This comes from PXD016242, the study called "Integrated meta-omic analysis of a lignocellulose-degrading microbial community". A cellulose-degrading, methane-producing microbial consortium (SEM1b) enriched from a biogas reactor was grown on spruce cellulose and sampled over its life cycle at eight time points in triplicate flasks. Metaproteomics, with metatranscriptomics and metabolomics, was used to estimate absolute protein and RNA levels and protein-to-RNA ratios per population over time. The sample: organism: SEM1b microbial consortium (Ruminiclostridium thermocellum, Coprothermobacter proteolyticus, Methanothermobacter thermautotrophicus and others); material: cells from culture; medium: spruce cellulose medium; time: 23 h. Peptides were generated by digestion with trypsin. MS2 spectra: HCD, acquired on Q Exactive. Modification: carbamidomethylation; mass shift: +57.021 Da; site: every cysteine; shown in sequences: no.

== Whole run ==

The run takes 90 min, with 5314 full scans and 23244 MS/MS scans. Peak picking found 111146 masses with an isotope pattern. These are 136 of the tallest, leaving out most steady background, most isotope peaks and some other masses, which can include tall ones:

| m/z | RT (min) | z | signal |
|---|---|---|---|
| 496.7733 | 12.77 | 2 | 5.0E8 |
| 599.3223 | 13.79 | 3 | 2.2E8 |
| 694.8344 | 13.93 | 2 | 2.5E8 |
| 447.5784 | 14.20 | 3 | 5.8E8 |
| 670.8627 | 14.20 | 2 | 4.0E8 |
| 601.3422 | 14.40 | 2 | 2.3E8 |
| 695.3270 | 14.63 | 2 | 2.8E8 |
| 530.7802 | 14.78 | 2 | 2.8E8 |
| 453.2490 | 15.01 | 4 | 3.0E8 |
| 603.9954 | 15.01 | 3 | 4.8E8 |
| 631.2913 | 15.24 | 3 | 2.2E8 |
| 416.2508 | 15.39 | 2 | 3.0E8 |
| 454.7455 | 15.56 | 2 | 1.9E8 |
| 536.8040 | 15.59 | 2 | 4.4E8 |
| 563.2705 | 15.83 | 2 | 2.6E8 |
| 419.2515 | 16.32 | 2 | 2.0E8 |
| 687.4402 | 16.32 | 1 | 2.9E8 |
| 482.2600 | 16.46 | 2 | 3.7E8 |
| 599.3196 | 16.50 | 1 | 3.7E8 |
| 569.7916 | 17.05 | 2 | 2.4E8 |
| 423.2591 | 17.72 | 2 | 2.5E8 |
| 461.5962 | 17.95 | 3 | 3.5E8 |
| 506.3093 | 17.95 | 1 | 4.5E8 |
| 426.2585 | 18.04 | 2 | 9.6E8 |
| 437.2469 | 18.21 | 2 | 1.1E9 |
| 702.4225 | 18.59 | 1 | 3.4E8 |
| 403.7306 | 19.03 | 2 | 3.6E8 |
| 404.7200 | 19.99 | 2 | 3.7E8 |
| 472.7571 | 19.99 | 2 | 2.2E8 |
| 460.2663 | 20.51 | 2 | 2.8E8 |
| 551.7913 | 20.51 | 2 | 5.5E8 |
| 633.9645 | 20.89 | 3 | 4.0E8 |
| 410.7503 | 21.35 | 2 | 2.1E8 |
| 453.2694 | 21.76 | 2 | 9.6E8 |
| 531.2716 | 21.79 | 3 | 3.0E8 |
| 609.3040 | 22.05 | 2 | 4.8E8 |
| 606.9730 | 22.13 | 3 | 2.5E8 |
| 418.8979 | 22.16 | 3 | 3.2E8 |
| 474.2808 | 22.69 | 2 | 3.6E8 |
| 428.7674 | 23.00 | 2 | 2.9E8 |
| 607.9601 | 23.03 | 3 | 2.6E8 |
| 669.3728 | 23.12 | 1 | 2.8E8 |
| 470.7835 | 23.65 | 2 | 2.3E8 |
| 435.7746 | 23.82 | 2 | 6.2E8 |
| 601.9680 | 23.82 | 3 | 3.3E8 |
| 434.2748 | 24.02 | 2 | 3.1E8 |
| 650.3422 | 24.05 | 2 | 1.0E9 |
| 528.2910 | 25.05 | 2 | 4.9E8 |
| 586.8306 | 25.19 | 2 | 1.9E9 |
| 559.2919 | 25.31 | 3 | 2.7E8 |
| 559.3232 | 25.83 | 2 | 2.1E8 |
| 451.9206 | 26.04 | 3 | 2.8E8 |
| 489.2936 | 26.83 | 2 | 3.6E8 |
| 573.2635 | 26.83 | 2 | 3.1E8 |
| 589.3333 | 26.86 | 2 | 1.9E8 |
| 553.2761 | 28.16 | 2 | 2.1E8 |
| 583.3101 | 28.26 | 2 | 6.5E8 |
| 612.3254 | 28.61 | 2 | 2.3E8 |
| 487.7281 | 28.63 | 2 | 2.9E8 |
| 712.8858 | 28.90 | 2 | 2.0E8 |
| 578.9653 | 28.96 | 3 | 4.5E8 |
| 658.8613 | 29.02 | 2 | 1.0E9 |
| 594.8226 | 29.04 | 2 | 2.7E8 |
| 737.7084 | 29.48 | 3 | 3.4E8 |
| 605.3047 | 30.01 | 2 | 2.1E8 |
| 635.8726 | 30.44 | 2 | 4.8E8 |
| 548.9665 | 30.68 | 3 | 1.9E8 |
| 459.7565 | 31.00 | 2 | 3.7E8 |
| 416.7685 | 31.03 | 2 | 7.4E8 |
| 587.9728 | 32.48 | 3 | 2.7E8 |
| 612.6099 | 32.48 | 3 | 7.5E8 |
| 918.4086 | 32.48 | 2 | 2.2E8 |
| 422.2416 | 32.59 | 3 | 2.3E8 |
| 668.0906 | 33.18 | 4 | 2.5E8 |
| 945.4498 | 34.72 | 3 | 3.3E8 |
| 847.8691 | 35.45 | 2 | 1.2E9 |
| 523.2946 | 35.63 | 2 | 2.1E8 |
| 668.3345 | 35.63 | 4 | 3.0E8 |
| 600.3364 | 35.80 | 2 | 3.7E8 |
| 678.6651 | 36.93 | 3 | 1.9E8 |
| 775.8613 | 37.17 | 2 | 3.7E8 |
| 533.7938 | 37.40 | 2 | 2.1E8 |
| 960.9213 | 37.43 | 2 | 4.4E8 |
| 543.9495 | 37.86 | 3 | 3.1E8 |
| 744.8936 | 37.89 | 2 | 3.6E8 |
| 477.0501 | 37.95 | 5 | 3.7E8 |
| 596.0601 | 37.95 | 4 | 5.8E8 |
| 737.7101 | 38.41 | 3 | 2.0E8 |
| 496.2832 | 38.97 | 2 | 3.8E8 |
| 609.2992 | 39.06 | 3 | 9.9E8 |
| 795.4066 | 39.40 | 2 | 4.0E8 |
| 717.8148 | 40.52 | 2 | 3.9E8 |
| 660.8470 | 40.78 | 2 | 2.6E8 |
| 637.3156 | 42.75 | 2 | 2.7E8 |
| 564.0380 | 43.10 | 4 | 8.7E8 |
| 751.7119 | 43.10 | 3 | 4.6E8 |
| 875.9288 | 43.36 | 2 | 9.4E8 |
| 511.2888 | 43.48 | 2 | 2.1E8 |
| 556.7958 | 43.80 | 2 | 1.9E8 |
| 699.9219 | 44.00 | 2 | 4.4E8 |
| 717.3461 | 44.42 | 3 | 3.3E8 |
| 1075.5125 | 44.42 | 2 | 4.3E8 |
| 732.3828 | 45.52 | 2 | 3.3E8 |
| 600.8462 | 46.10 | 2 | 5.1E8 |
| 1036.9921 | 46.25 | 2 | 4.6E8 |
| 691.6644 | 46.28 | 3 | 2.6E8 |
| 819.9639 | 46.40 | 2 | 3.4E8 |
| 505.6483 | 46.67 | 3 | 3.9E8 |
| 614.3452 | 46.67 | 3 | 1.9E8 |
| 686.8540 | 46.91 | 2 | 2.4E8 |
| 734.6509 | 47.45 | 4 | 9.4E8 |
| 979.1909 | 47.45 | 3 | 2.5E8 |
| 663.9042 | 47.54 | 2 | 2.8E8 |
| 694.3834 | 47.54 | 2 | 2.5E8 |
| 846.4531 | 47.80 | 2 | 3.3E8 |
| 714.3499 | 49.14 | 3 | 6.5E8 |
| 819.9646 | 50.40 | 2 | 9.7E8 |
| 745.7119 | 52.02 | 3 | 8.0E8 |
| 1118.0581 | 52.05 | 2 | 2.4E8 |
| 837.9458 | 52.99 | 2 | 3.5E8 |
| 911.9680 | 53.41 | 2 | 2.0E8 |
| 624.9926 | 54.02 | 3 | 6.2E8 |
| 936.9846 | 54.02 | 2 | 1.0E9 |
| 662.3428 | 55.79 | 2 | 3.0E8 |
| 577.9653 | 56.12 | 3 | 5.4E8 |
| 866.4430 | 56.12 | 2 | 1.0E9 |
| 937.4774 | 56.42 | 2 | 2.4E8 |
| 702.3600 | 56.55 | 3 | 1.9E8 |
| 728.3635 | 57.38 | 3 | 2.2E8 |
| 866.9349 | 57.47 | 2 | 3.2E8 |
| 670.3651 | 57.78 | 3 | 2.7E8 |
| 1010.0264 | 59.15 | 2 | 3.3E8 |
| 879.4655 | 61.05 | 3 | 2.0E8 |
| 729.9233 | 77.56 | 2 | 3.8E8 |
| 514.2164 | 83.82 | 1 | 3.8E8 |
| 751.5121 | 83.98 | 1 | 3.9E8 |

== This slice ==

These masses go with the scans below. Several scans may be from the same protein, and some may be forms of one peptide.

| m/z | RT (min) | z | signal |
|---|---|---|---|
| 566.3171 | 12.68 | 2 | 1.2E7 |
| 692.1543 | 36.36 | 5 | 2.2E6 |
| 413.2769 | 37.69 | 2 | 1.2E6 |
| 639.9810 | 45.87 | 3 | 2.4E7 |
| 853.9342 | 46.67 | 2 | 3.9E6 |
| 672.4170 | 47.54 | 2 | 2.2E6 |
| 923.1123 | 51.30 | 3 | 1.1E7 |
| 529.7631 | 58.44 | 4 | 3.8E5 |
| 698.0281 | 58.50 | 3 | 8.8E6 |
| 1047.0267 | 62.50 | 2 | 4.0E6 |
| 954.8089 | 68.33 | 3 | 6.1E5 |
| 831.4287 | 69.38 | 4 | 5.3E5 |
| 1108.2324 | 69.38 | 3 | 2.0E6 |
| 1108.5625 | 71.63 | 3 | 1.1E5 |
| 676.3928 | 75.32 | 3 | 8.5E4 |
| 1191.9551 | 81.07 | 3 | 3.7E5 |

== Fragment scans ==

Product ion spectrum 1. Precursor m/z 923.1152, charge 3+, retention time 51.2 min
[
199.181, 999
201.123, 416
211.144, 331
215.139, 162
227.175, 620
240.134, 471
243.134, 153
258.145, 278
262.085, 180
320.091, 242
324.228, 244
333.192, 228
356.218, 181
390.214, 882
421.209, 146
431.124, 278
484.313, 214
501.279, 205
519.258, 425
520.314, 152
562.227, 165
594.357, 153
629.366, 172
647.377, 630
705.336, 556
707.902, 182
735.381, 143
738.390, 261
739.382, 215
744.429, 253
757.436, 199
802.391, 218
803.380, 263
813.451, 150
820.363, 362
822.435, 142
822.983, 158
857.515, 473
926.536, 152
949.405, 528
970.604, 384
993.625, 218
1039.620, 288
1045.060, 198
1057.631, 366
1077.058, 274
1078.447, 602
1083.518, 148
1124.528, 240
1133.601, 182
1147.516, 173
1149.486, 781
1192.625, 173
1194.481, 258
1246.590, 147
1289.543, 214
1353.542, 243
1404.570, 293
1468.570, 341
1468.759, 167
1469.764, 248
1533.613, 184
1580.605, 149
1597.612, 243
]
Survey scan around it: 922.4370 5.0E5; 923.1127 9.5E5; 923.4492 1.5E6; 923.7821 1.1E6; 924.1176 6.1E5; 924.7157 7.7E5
Ions assigned: no ion series assigned
Potential peptides: no peptide assigned

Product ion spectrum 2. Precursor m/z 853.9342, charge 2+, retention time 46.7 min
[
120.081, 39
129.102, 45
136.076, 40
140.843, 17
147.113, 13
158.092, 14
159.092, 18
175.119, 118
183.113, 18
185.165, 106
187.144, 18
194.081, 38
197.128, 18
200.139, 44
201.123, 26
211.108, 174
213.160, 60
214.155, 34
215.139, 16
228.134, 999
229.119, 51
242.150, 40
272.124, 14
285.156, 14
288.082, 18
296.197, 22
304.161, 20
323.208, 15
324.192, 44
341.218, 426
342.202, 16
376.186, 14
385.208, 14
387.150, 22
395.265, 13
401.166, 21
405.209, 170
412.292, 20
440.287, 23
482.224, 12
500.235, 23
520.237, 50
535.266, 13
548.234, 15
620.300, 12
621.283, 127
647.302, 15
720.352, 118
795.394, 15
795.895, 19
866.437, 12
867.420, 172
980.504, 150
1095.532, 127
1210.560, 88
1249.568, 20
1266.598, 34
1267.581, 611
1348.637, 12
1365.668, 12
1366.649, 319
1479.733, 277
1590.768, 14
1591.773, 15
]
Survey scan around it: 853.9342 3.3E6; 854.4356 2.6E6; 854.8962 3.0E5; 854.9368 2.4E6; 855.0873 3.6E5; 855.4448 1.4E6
Ions assigned: 175.12 = y1 | 304.16 = y2 | 405.21 = y3 | 520.24 = y4 | 621.28 = y5 | 720.35 = y6 | 867.42 = y7 | 980.50 = y8 | 1095.53 = y9 | 1210.56 = y10 | 1267.58 = y11 | 1366.65 = y12 | 1479.73 = y13 | 228.13 = b2 | 341.22 = b3 | 440.29 = b4 | 158.09 = y1-NH3 | 1249.57 = y11-H2O | 1348.64 = y12-H2O | 1590.77 = y14-NH3 | 795.39 = y14-H2O++ | 211.11 = b2-NH3 | 323.21 = b3-H2O | 324.19 = b3-NH3 | 200.14 = a2 | 412.29 = a4 | 183.11 = int VT-H2O | 185.17 = int LV-CO | 201.12 = int VT | 213.16 = int LV | 214.16 = int QL-CO | 229.12 = int DL | 242.15 = int QL | 272.12 = int VGD | 288.08 = int GDD | 376.19 = int DLF | 385.21 = int LVGD | 387.15 = int VGDD | 401.17 = int GDDL | 120.08 = imm. F | 795.90 = y14-H2O++ 13C | 1591.77 = y14-NH3 13C
Potential peptides:
  VQLVGDDLFVTN(deam)TER: very strong

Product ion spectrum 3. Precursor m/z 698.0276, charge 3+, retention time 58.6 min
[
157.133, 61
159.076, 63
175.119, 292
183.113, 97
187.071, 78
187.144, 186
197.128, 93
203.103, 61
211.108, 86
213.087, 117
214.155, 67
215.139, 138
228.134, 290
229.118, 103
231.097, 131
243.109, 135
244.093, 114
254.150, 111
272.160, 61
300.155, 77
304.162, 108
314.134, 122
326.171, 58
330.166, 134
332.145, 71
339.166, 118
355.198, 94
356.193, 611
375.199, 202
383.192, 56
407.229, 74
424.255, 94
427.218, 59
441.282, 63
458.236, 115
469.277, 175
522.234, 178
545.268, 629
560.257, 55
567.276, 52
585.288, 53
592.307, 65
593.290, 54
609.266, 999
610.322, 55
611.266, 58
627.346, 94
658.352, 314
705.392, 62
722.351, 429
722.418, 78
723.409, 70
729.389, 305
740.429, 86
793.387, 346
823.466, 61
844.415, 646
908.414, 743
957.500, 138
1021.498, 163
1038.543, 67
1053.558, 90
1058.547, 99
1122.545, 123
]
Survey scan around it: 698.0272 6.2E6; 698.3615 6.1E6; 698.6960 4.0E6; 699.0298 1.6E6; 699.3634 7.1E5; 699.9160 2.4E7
Ions assigned: 175.12 = y1 | 304.16 = y2 | 375.20 = y3 | 522.23 = y4 | 609.27 = y5 | 722.35 = y6 | 793.39 = y7 | 908.41 = y8 | 1021.50 = y9 | 1122.55 = y10 | 228.13 = b2 | 356.19 = b3 | 469.28 = b4 | 627.35 = b6 | 740.43 = b7 | 458.24 = y4-CH4SO | 545.27 = y5-CH4SO | 658.35 = y6-CH4SO | 729.39 = y7-CH4SO | 844.42 = y8-CH4SO | 957.50 = y9-CH4SO | 1058.55 = y10-CH4SO | 211.11 = b2-NH3 | 339.17 = b3-NH3 | 610.32 = b6-NH3 | 722.42 = b7-H2O | 723.41 = b7-NH3 | 823.47 = b8-H2O | 1053.56 = b10-H2O | 441.28 = a4 | 159.08 = int GT | 187.07 = int DA | 187.14 = int TL-CO | 197.13 = int TL-H2O | 203.10 = int TE-CO | 213.09 = int TE-H2O | 215.14 = int TL | 229.12 = int LD | 231.10 = int TE | 243.11 = int NQ | 254.15 = int IGT-H2O | 272.16 = int IGT | 300.16 = int LDA | 314.13 = int TET-H2O | 330.17 = int TLD | 332.15 = int TET
Potential peptides:
  LNQIGTLTETLDAISM(ox)AER: very strong

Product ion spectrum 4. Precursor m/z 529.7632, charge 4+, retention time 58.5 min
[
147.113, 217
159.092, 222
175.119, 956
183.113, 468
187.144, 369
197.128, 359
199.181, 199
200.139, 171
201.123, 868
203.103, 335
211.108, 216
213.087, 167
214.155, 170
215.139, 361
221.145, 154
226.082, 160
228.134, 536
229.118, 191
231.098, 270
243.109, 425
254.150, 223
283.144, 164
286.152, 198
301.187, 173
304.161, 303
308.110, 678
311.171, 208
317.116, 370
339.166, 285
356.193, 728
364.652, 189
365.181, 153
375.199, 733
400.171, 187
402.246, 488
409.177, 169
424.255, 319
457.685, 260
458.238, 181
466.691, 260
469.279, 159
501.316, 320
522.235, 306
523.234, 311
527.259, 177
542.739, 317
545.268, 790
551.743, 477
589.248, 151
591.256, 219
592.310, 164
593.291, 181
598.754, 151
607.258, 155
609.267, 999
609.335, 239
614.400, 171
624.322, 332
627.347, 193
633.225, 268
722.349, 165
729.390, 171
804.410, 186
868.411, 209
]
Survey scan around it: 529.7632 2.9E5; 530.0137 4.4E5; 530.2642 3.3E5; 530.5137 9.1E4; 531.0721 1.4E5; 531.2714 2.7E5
Relative to scan 3, the neutral mass is about 23.96 Da heavier. Recurring here: that scan's b4, b6, y1, y2, y3, y4, y5 and y6.
Ions assigned: 175.12 = y1 | 304.16 = y2 | 375.20 = y3 | 522.24 = y4 | 609.27 = y5 | 722.35 = y6 | 466.69 = y8++ | 523.23 = y9++ | 228.13 = b2 | 356.19 = b3 | 469.28 = b4 | 627.35 = b6 | 286.15 = y2-H2O | 458.24 = y4-CH4SO | 545.27 = y5-CH4SO | 591.26 = y5-H2O | 729.39 = y7-CH4SO | 457.69 = y8-H2O++ | 211.11 = b2-NH3 | 339.17 = b3-NH3 | 609.34 = b6-H2O | 200.14 = a2
Potential peptides:
  LNQIGTLTETLDAISM(ox)AER and an aluminium ion in place of three protons (+23.958 Da), position not fixed by the fragments: strong

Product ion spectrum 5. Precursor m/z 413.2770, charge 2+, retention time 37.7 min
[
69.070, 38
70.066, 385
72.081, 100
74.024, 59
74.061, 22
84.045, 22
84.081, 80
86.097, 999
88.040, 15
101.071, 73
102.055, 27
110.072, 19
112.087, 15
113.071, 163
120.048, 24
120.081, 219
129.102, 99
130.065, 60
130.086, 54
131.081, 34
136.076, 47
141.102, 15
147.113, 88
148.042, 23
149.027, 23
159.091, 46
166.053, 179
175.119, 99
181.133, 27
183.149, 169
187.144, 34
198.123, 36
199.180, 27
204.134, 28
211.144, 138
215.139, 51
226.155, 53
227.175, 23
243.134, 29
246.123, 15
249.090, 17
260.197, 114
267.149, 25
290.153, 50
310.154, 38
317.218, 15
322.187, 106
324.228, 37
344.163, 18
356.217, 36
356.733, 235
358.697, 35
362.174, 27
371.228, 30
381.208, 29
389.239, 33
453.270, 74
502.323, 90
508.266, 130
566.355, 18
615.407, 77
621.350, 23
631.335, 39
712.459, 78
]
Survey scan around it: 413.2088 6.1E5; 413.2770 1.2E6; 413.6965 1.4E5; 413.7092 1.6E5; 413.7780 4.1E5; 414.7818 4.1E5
Ions assigned: 147.11 = y1 | 260.20 = y2 | 389.24 = y3 | 502.32 = y4 | 615.41 = y5 | 712.46 = y6 | 356.73 = y6++ | 211.14 = b2 | 324.23 = b3 | 566.36 = b5 | 129.10 = y1-H2O | 130.09 = y1-NH3 | 371.23 = y3-H2O | 183.15 = a2 | 199.18 = int LI-CO | 215.14 = int IE-CO | 227.18 = int LI | 243.13 = int IE | 356.22 = int LIE | 453.27 = int PLIE | 70.07 = imm. P | 84.05 = imm. E-H2O | 84.08 = imm. K-NH3 | 86.10 = imm. L/I | 102.06 = imm. E
Potential peptides:
  IPLIELK: very weak
  IPILEIK: very weak
  LPILEIK: very weak

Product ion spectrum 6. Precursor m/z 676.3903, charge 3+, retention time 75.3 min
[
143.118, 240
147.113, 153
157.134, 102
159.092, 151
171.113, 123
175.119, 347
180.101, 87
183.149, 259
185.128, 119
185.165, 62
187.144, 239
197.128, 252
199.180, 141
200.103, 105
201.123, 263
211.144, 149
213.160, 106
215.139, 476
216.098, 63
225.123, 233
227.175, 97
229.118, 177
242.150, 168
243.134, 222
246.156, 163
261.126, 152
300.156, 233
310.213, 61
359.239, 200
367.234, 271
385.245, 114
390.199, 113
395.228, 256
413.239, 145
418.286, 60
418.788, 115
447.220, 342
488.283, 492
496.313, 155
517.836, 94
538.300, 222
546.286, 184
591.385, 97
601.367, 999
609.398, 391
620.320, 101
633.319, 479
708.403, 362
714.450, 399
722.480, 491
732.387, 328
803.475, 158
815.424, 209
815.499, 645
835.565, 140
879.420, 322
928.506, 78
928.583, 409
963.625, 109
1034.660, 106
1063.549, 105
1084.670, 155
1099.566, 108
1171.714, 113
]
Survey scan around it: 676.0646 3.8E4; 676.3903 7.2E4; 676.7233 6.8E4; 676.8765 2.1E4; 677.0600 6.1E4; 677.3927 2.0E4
Ions assigned: 175.12 = y1 | 246.16 = y2 | 359.24 = y3 | 488.28 = y4 | 601.37 = y5 | 714.45 = y6 | 815.50 = y7 | 928.58 = y8 | 1084.67 = y10 | 1171.71 = y11 | 243.13 = b2 | 300.16 = b3 | 413.24 = b4 | 1099.57 = b11 | 225.12 = b2-H2O | 395.23 = b4-H2O | 215.14 = a2 | 385.25 = a4
Potential peptides:
  ELGIIDNTSGVLTLLELAR: strong

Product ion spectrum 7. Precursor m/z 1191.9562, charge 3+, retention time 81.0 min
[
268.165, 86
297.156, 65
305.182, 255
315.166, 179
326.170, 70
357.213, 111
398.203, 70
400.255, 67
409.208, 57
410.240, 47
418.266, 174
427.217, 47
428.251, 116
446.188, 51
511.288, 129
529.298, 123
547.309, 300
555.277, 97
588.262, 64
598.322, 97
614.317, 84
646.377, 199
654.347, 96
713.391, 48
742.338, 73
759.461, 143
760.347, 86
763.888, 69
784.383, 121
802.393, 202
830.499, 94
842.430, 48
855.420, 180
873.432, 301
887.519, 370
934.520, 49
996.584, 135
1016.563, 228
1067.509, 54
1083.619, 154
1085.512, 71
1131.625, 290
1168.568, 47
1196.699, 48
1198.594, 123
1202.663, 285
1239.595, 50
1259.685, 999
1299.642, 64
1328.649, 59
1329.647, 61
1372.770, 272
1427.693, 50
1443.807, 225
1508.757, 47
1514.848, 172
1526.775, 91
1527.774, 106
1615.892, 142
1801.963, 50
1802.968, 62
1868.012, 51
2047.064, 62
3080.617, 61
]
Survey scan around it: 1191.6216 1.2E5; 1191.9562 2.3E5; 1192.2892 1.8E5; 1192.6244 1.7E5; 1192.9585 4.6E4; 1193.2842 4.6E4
Ions assigned: no ion series assigned
Potential peptides: no peptide assigned

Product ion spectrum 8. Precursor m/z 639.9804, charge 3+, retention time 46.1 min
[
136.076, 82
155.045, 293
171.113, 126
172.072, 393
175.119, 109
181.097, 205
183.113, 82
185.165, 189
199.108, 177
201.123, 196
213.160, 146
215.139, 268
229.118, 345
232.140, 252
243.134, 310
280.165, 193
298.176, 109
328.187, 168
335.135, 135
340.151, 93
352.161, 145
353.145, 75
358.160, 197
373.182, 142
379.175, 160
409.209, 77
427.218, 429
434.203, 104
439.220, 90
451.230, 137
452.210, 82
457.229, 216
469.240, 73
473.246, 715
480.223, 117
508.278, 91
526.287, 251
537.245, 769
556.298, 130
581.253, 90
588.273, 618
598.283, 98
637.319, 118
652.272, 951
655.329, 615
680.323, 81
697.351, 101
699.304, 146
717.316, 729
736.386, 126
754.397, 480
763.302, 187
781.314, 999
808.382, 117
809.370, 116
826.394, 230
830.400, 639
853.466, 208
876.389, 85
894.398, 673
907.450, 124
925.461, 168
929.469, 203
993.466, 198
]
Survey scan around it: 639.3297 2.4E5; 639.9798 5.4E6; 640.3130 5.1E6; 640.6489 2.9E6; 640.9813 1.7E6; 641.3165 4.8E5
Ions assigned: 175.12 = y1 | 232.14 = y2 | 379.18 = y3 | 480.22 = y4 | 537.25 = y5 | 652.27 = y6 | 781.31 = y7 | 894.40 = y8 | 172.07 = b2 | 469.24 = b5 | 598.28 = b6 | 473.25 = y5-CH4SO | 588.27 = y6-CH4SO | 717.32 = y7-CH4SO | 763.30 = y7-H2O | 830.40 = y8-CH4SO | 876.39 = y8-H2O | 155.05 = b2-NH3 | 352.16 = b4-H2O | 353.15 = b4-NH3 | 451.23 = b5-H2O | 452.21 = b5-NH3 | 581.25 = b6-NH3 | 280.17 = int PTV-H2O | 298.18 = int PTV | 340.15 = int LED-H2O | 358.16 = int LED | 427.22 = int PTVE
Potential peptides:
  GNPTVEAE(me)VILEDGTM(ox)GR: weak
  GNPTVEAE(me)IVLEDGTM(ox)GR: very weak

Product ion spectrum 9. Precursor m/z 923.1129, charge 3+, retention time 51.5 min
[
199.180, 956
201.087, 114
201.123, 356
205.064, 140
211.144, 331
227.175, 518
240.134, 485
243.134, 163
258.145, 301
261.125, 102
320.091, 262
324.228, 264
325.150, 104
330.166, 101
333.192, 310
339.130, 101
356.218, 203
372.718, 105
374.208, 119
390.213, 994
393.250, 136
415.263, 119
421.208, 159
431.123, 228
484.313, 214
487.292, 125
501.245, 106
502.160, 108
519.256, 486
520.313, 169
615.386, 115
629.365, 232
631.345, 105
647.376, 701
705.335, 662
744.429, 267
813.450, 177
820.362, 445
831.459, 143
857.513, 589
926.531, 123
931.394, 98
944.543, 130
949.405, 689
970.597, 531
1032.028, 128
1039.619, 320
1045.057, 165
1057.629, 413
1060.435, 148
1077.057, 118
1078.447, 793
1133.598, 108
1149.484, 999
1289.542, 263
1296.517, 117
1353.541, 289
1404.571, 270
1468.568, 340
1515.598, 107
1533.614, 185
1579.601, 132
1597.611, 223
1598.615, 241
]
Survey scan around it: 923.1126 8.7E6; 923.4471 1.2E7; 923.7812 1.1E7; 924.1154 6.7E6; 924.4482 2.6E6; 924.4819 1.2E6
Ions assigned: no ion series assigned
Potential peptides: unassigned

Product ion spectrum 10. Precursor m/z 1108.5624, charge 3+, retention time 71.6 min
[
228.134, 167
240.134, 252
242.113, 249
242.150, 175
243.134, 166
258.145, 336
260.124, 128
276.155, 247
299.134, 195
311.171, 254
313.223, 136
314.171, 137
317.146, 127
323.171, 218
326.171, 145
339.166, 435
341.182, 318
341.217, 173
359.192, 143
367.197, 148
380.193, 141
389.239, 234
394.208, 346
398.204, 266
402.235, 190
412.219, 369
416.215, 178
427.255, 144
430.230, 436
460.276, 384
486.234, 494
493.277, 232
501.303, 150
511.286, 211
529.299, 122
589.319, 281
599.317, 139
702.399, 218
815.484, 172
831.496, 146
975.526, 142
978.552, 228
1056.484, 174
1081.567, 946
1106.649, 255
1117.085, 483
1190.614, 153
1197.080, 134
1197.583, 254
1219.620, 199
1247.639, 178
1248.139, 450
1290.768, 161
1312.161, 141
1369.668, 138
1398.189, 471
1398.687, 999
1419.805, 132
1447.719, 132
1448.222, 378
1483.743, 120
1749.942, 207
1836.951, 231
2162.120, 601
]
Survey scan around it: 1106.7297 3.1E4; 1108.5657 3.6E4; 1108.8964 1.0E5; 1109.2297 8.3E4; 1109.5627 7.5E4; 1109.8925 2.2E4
Ions assigned: 276.16 = y2 | 389.24 = y3 | 460.28 = y4 | 589.32 = y5 | 702.40 = y6 | 815.48 = y7 | 978.55 = y8 | 1106.65 = y9 | 1290.77 = y11 | 1419.81 = y12 | 1836.95 = y16 | 975.53 = y17++ | 2162.12 = y19 | 1081.57 = y19++ | 1117.09 = y20++ | 1190.61 = y21++ | 1247.64 = y23++ | 1312.16 = y24++ | 1369.67 = y25++ | 1398.19 = y26++ | 1447.72 = y27++ | 258.15 = b3 | 359.19 = b4 | 430.23 = b5 | 529.30 = b6 | 240.13 = b3-H2O | 341.18 = b4-H2O | 412.22 = b5-H2O | 511.29 = b6-H2O | 402.24 = a5 | 501.30 = a6 | 228.13 = int AVG | 242.11 = int STA-H2O | 243.13 = int IE | 260.12 = int STA | 313.22 = int AIK | 314.17 = int EAI | 326.17 = int PN(deam)L | 427.26 = int IIEA | 1248.14 = y23++ 13C | 1398.69 = y26++ 13C | 1448.22 = y27++ 13C
Potential peptides:
  GLSTAVGDEGGFAPN(deam)LSSNEEAIKYIIEAIEK: very strong

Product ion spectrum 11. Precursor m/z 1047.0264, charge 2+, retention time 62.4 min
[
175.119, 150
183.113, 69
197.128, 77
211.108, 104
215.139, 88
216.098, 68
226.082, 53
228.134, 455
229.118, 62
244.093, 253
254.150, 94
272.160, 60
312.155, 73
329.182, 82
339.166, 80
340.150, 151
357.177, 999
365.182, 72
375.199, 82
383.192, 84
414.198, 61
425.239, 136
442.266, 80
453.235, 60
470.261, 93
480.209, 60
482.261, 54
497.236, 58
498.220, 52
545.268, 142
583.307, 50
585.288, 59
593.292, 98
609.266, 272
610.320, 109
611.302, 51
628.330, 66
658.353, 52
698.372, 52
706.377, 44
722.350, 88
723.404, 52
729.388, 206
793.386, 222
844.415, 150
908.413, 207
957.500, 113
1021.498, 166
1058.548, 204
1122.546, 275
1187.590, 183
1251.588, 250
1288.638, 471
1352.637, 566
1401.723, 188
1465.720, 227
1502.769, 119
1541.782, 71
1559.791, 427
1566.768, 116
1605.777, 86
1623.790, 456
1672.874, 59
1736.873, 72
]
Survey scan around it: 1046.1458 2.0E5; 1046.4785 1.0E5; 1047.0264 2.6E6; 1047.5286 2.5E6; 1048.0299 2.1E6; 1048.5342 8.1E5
Compared with scan 3, the neutral mass is about 0.98 Da heavier. Shared peaks include scan 3's y1, y3, y5, y6, y7, y8, y9 and y10. Shifted by that mass: that scan's b3 to 357.18, b4 to 470.26, b6 to 628.33.
Ions assigned: 175.12 = y1 | 375.20 = y3 | 609.27 = y5 | 722.35 = y6 | 793.39 = y7 | 908.41 = y8 | 1021.50 = y9 | 1122.55 = y10 | 1251.59 = y11 | 1352.64 = y12 | 1465.72 = y13 | 1566.77 = y14 | 1623.79 = y15 | 1736.87 = y16 | 228.13 = b2 | 357.18 = b3 | 470.26 = b4 | 628.33 = b6 | 545.27 = y5-CH4SO | 658.35 = y6-CH4SO | 729.39 = y7-CH4SO | 844.42 = y8-CH4SO | 957.50 = y9-CH4SO | 1058.55 = y10-CH4SO | 1187.59 = y11-CH4SO | 1288.64 = y12-CH4SO | 1401.72 = y13-CH4SO | 1502.77 = y14-CH4SO | 1559.79 = y15-CH4SO | 1605.78 = y15-H2O | 1672.87 = y16-CH4SO | 211.11 = b2-NH3 | 339.17 = b3-H2O | 340.15 = b3-NH3 | 453.24 = b4-NH3 | 610.32 = b6-H2O | 611.30 = b6-NH3 | 723.40 = b7-H2O | 329.18 = a3 | 442.27 = a4 | 197.13 = int TL-H2O | 215.14 = int TL | 216.10 = int NQ(deam)-CO | 229.12 = int LD | 244.09 = int NQ(deam) | 254.15 = int IGT-H2O | 272.16 = int IGT | 414.20 = int NQ(deam)IG
Potential peptides:
  LNQ(deam)IGTLTETLDAISM(ox)AER: moderate
  LN(deam)QIGTLTETLDAISM(ox)AER: very weak

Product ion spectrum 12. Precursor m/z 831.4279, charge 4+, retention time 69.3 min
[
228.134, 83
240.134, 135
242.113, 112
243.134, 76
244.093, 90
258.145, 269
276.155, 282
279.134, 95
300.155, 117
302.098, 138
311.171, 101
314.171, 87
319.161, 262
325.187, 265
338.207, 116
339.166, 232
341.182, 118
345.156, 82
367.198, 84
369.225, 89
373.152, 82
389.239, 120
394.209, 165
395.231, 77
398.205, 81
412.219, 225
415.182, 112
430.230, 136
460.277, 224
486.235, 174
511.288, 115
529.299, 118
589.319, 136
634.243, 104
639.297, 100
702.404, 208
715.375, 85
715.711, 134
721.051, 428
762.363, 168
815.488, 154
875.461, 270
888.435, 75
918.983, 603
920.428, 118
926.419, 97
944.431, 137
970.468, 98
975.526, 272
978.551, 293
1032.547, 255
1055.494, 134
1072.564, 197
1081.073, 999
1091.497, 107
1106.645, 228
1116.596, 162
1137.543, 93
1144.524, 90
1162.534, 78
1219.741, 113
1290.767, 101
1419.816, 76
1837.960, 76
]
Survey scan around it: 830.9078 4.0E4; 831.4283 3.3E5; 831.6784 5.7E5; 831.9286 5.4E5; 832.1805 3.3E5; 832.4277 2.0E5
Relative to scan 10, the neutral mass is about 0.98 Da lighter. Shared peaks include that scan's y5, y6, y7, y8, y9, y11, y12 and y17++. Moved by the same mass, divided by the ion's charge: scan 10's y19++ to 1081.07, y20++ to 1116.60.
Ions assigned: 276.16 = y2 | 389.24 = y3 | 460.28 = y4 | 589.32 = y5 | 702.40 = y6 | 815.49 = y7 | 978.55 = y8 | 1106.65 = y9 | 1219.74 = y10 | 1290.77 = y11 | 1419.82 = y12 | 875.46 = y15++ | 918.98 = y16++ | 975.53 = y17++ | 1032.55 = y18++ | 1081.07 = y19++ | 721.05 = y19+++ | 1116.60 = y20++ | 258.15 = b3 | 430.23 = b5 | 529.30 = b6 | 944.43 = b11 | 1091.50 = b12 | 1162.53 = b13 | 1072.56 = y19-NH3++ | 240.13 = b3-H2O | 341.18 = b4-H2O | 412.22 = b5-H2O | 511.29 = b6-H2O | 926.42 = b11-H2O | 1144.52 = b13-H2O | 228.13 = int NL | 243.13 = int IE | 244.09 = int NE | 302.10 = int GDE | 314.17 = int EAI | 325.19 = int PNL
Potential peptides:
  GLSTAVGDEGGFAPNLSSNEEAIKYIIEAIEK: very strong

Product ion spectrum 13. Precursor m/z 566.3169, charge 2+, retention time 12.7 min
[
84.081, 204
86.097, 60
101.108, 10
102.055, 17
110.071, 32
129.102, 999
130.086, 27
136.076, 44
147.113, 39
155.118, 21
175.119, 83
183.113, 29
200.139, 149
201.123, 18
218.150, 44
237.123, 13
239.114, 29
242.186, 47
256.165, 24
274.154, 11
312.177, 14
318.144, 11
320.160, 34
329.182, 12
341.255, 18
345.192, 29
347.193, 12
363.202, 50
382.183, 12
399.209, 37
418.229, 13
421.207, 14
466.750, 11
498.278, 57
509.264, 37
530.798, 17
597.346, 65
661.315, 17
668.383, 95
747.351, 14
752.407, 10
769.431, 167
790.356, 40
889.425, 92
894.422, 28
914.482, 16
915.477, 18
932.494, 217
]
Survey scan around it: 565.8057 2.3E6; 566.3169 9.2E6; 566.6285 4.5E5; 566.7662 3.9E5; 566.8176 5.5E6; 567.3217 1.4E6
Ions assigned: 175.12 = y1 | 312.18 = y2 | 399.21 = y3 | 498.28 = y4 | 597.35 = y5 | 668.38 = y6 | 769.43 = y7 | 932.49 = y8 | 466.75 = y8++ | 530.80 = y9++ | 200.14 = b2 | 363.20 = b3 | 382.18 = y3-NH3 | 752.41 = y7-NH3 | 914.48 = y8-H2O | 183.11 = b2-NH3 | 345.19 = b3-H2O | 84.08 = imm. K-NH3 | 101.11 = imm. K | 110.07 = imm. H | 136.08 = imm. Y
Potential peptides:
  AKYTAVVSHR: very strong

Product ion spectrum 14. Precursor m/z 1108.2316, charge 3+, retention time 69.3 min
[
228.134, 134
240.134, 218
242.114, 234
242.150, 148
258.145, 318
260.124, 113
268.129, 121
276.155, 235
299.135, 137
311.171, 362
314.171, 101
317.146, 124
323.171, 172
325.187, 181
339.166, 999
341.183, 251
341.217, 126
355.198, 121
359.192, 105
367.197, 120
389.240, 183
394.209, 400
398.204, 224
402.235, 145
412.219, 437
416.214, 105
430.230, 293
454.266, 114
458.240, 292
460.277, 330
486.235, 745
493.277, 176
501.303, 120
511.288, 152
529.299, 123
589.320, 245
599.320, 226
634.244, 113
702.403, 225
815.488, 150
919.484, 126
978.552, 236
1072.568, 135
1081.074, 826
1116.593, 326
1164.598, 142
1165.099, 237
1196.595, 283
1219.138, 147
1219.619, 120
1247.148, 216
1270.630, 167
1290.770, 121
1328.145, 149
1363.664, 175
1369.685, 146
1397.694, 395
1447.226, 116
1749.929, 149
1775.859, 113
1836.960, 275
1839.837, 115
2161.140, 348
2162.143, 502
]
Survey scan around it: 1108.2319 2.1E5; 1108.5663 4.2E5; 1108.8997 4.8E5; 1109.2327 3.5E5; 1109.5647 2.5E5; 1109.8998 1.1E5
Same neutral mass as scan 12, in a different charge state and at about the same time. Recurring here: that scan's y4, y5, y6, y7, y8, y11, y19++ and y20++.
Ions assigned: 276.16 = y2 | 389.24 = y3 | 460.28 = y4 | 589.32 = y5 | 702.40 = y6 | 815.49 = y7 | 978.55 = y8 | 1290.77 = y11 | 1749.93 = y15 | 1836.96 = y16 | 2161.14 = y19 | 1081.07 = y19++ | 1116.59 = y20++ | 1247.15 = y23++ | 1397.69 = y26++ | 1447.23 = y27++ | 258.15 = b3 | 359.19 = b4 | 430.23 = b5 | 529.30 = b6 | 1072.57 = y19-NH3++ | 240.13 = b3-H2O | 341.18 = b4-H2O | 412.22 = b5-H2O | 511.29 = b6-H2O | 402.24 = a5 | 501.30 = a6 | 228.13 = int NL | 242.11 = int STA-H2O | 260.12 = int STA | 314.17 = int EAI | 325.19 = int PNL | 2162.14 = y19 13C
Potential peptides:
  GLSTAVGDEGGFAPNLSSNEEAIKYIIEAIEK: very strong

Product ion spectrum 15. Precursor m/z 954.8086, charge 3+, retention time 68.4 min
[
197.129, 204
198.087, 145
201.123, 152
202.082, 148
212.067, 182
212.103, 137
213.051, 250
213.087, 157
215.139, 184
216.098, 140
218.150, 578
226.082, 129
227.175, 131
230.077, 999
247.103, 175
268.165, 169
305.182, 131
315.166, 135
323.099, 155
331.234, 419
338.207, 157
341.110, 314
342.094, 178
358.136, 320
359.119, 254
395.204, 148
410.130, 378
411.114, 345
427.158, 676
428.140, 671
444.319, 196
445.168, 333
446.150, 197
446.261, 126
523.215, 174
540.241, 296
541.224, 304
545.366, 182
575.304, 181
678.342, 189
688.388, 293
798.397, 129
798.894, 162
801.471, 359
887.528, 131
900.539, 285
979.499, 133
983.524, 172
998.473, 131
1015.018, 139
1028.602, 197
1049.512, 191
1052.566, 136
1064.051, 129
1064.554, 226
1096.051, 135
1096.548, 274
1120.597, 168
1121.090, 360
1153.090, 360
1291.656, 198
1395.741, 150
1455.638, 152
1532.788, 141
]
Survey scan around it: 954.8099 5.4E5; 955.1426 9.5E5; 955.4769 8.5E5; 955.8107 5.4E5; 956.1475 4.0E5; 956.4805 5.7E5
Ions assigned: no ion series assigned
Potential peptides: none found

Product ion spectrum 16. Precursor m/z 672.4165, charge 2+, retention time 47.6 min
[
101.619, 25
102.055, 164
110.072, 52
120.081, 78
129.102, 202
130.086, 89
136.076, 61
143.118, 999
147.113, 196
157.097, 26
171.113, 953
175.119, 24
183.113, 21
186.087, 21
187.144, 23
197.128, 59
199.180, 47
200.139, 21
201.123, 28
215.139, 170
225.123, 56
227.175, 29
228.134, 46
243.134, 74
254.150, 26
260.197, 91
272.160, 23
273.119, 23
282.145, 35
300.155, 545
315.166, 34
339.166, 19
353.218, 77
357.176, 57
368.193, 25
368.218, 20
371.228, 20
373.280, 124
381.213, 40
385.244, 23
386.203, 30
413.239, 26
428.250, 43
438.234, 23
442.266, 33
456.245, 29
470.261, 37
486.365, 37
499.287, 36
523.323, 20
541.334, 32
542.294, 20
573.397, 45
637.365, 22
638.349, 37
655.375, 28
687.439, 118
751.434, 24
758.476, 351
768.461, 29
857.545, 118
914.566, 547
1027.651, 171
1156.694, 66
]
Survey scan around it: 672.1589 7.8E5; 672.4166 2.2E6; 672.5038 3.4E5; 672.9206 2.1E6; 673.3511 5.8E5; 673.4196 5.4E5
Ions assigned: 147.11 = y1 | 260.20 = y2 | 373.28 = y3 | 486.37 = y4 | 573.40 = y5 | 687.44 = y6 | 758.48 = y7 | 857.55 = y8 | 914.57 = y9 | 171.11 = b2 | 300.16 = b3 | 428.25 = b4 | 655.38 = b7 | 129.10 = y1-H2O | 130.09 = y1-NH3 | 371.23 = y7-NH3++ | 282.15 = b3-H2O | 637.37 = b7-H2O | 638.35 = b7-NH3 | 143.12 = a2 | 272.16 = a3 | 157.10 = int GV | 183.11 = int SI-H2O | 186.09 = int AN | 199.18 = int IL-CO | 201.12 = int SI | 215.14 = int IE-CO | 225.12 = int IE-H2O | 227.18 = int IL | 228.13 = int GVA | 243.13 = int IE | 273.12 = int ANS | 315.17 = int EKG | 386.20 = int ANSI | 102.06 = imm. E
Potential peptides:
  GIEKGVANSILIK as its M+2 isotope: very strong

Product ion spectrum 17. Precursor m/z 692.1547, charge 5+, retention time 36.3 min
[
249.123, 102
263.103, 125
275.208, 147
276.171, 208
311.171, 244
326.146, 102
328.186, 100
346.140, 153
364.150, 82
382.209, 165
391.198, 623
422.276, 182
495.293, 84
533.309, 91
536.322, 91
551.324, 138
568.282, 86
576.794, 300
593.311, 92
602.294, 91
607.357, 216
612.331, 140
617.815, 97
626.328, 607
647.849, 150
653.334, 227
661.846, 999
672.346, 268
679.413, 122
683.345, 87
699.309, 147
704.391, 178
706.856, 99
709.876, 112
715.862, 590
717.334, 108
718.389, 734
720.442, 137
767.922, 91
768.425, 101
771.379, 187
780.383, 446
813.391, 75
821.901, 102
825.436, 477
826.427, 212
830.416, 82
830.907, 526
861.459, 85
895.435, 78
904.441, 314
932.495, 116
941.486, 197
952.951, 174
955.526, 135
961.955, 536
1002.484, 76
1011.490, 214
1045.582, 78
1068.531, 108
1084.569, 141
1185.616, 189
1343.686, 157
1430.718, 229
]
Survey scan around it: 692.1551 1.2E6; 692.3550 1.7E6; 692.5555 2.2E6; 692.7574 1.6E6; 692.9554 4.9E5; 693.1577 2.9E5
Ions assigned: no ion series assigned
Potential peptides: no confident match

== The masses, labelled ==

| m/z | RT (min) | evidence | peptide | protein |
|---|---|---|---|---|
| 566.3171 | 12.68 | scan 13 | AKYTAVVSHR | eno |
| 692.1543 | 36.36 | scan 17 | unlabelled | - |
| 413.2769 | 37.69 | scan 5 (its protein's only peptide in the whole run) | IPLIELK (I or L uncertain) | Glycosyl transferase family 2 (A3DIH9) (rests on one peptide) |
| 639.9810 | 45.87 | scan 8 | GNPTVEAE(me)VILEDGTM(ox)GR (uncertain) | eno, if the peptide is right |
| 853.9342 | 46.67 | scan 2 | VQLVGDDLFVTN(deam)TER | eno |
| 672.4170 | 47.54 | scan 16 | GIEKGVANSILIK as its M+2 isotope | eno |
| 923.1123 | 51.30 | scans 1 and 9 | unlabelled | - |
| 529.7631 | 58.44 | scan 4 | LNQIGTLTETLDAISM(ox)AER and an aluminium ion in place of three protons (+23.958 Da), position not fixed by the fragments | eno |
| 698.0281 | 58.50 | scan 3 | LNQIGTLTETLDAISM(ox)AER | eno |
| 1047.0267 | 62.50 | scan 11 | LNQ(deam)IGTLTETLDAISM(ox)AER (site uncertain) | eno |
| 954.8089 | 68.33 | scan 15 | unlabelled | - |
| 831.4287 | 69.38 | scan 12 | GLSTAVGDEGGFAPNLSSNEEAIKYIIEAIEK | eno |
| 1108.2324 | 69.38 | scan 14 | GLSTAVGDEGGFAPNLSSNEEAIKYIIEAIEK | eno |
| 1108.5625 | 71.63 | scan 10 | GLSTAVGDEGGFAPN(deam)LSSNEEAIKYIIEAIEK | eno |
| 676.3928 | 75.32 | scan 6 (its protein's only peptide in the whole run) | ELGIIDNTSGVLTLLELAR | Putative aminopeptidase (L7VNW3) (rests on one peptide) |
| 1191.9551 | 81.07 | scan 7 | unlabelled | - |

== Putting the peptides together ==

- Scans 2, 3, 4, 10, 11, 12, 13, 14 and 16: 5 peptides of Enolase (eno, F4LQU7, Tepidanaerobacter acetatoxydans). These scans cover residues 197-228, 307-321 and 325-366 of its 428 residues. Scan 8 may belong here too.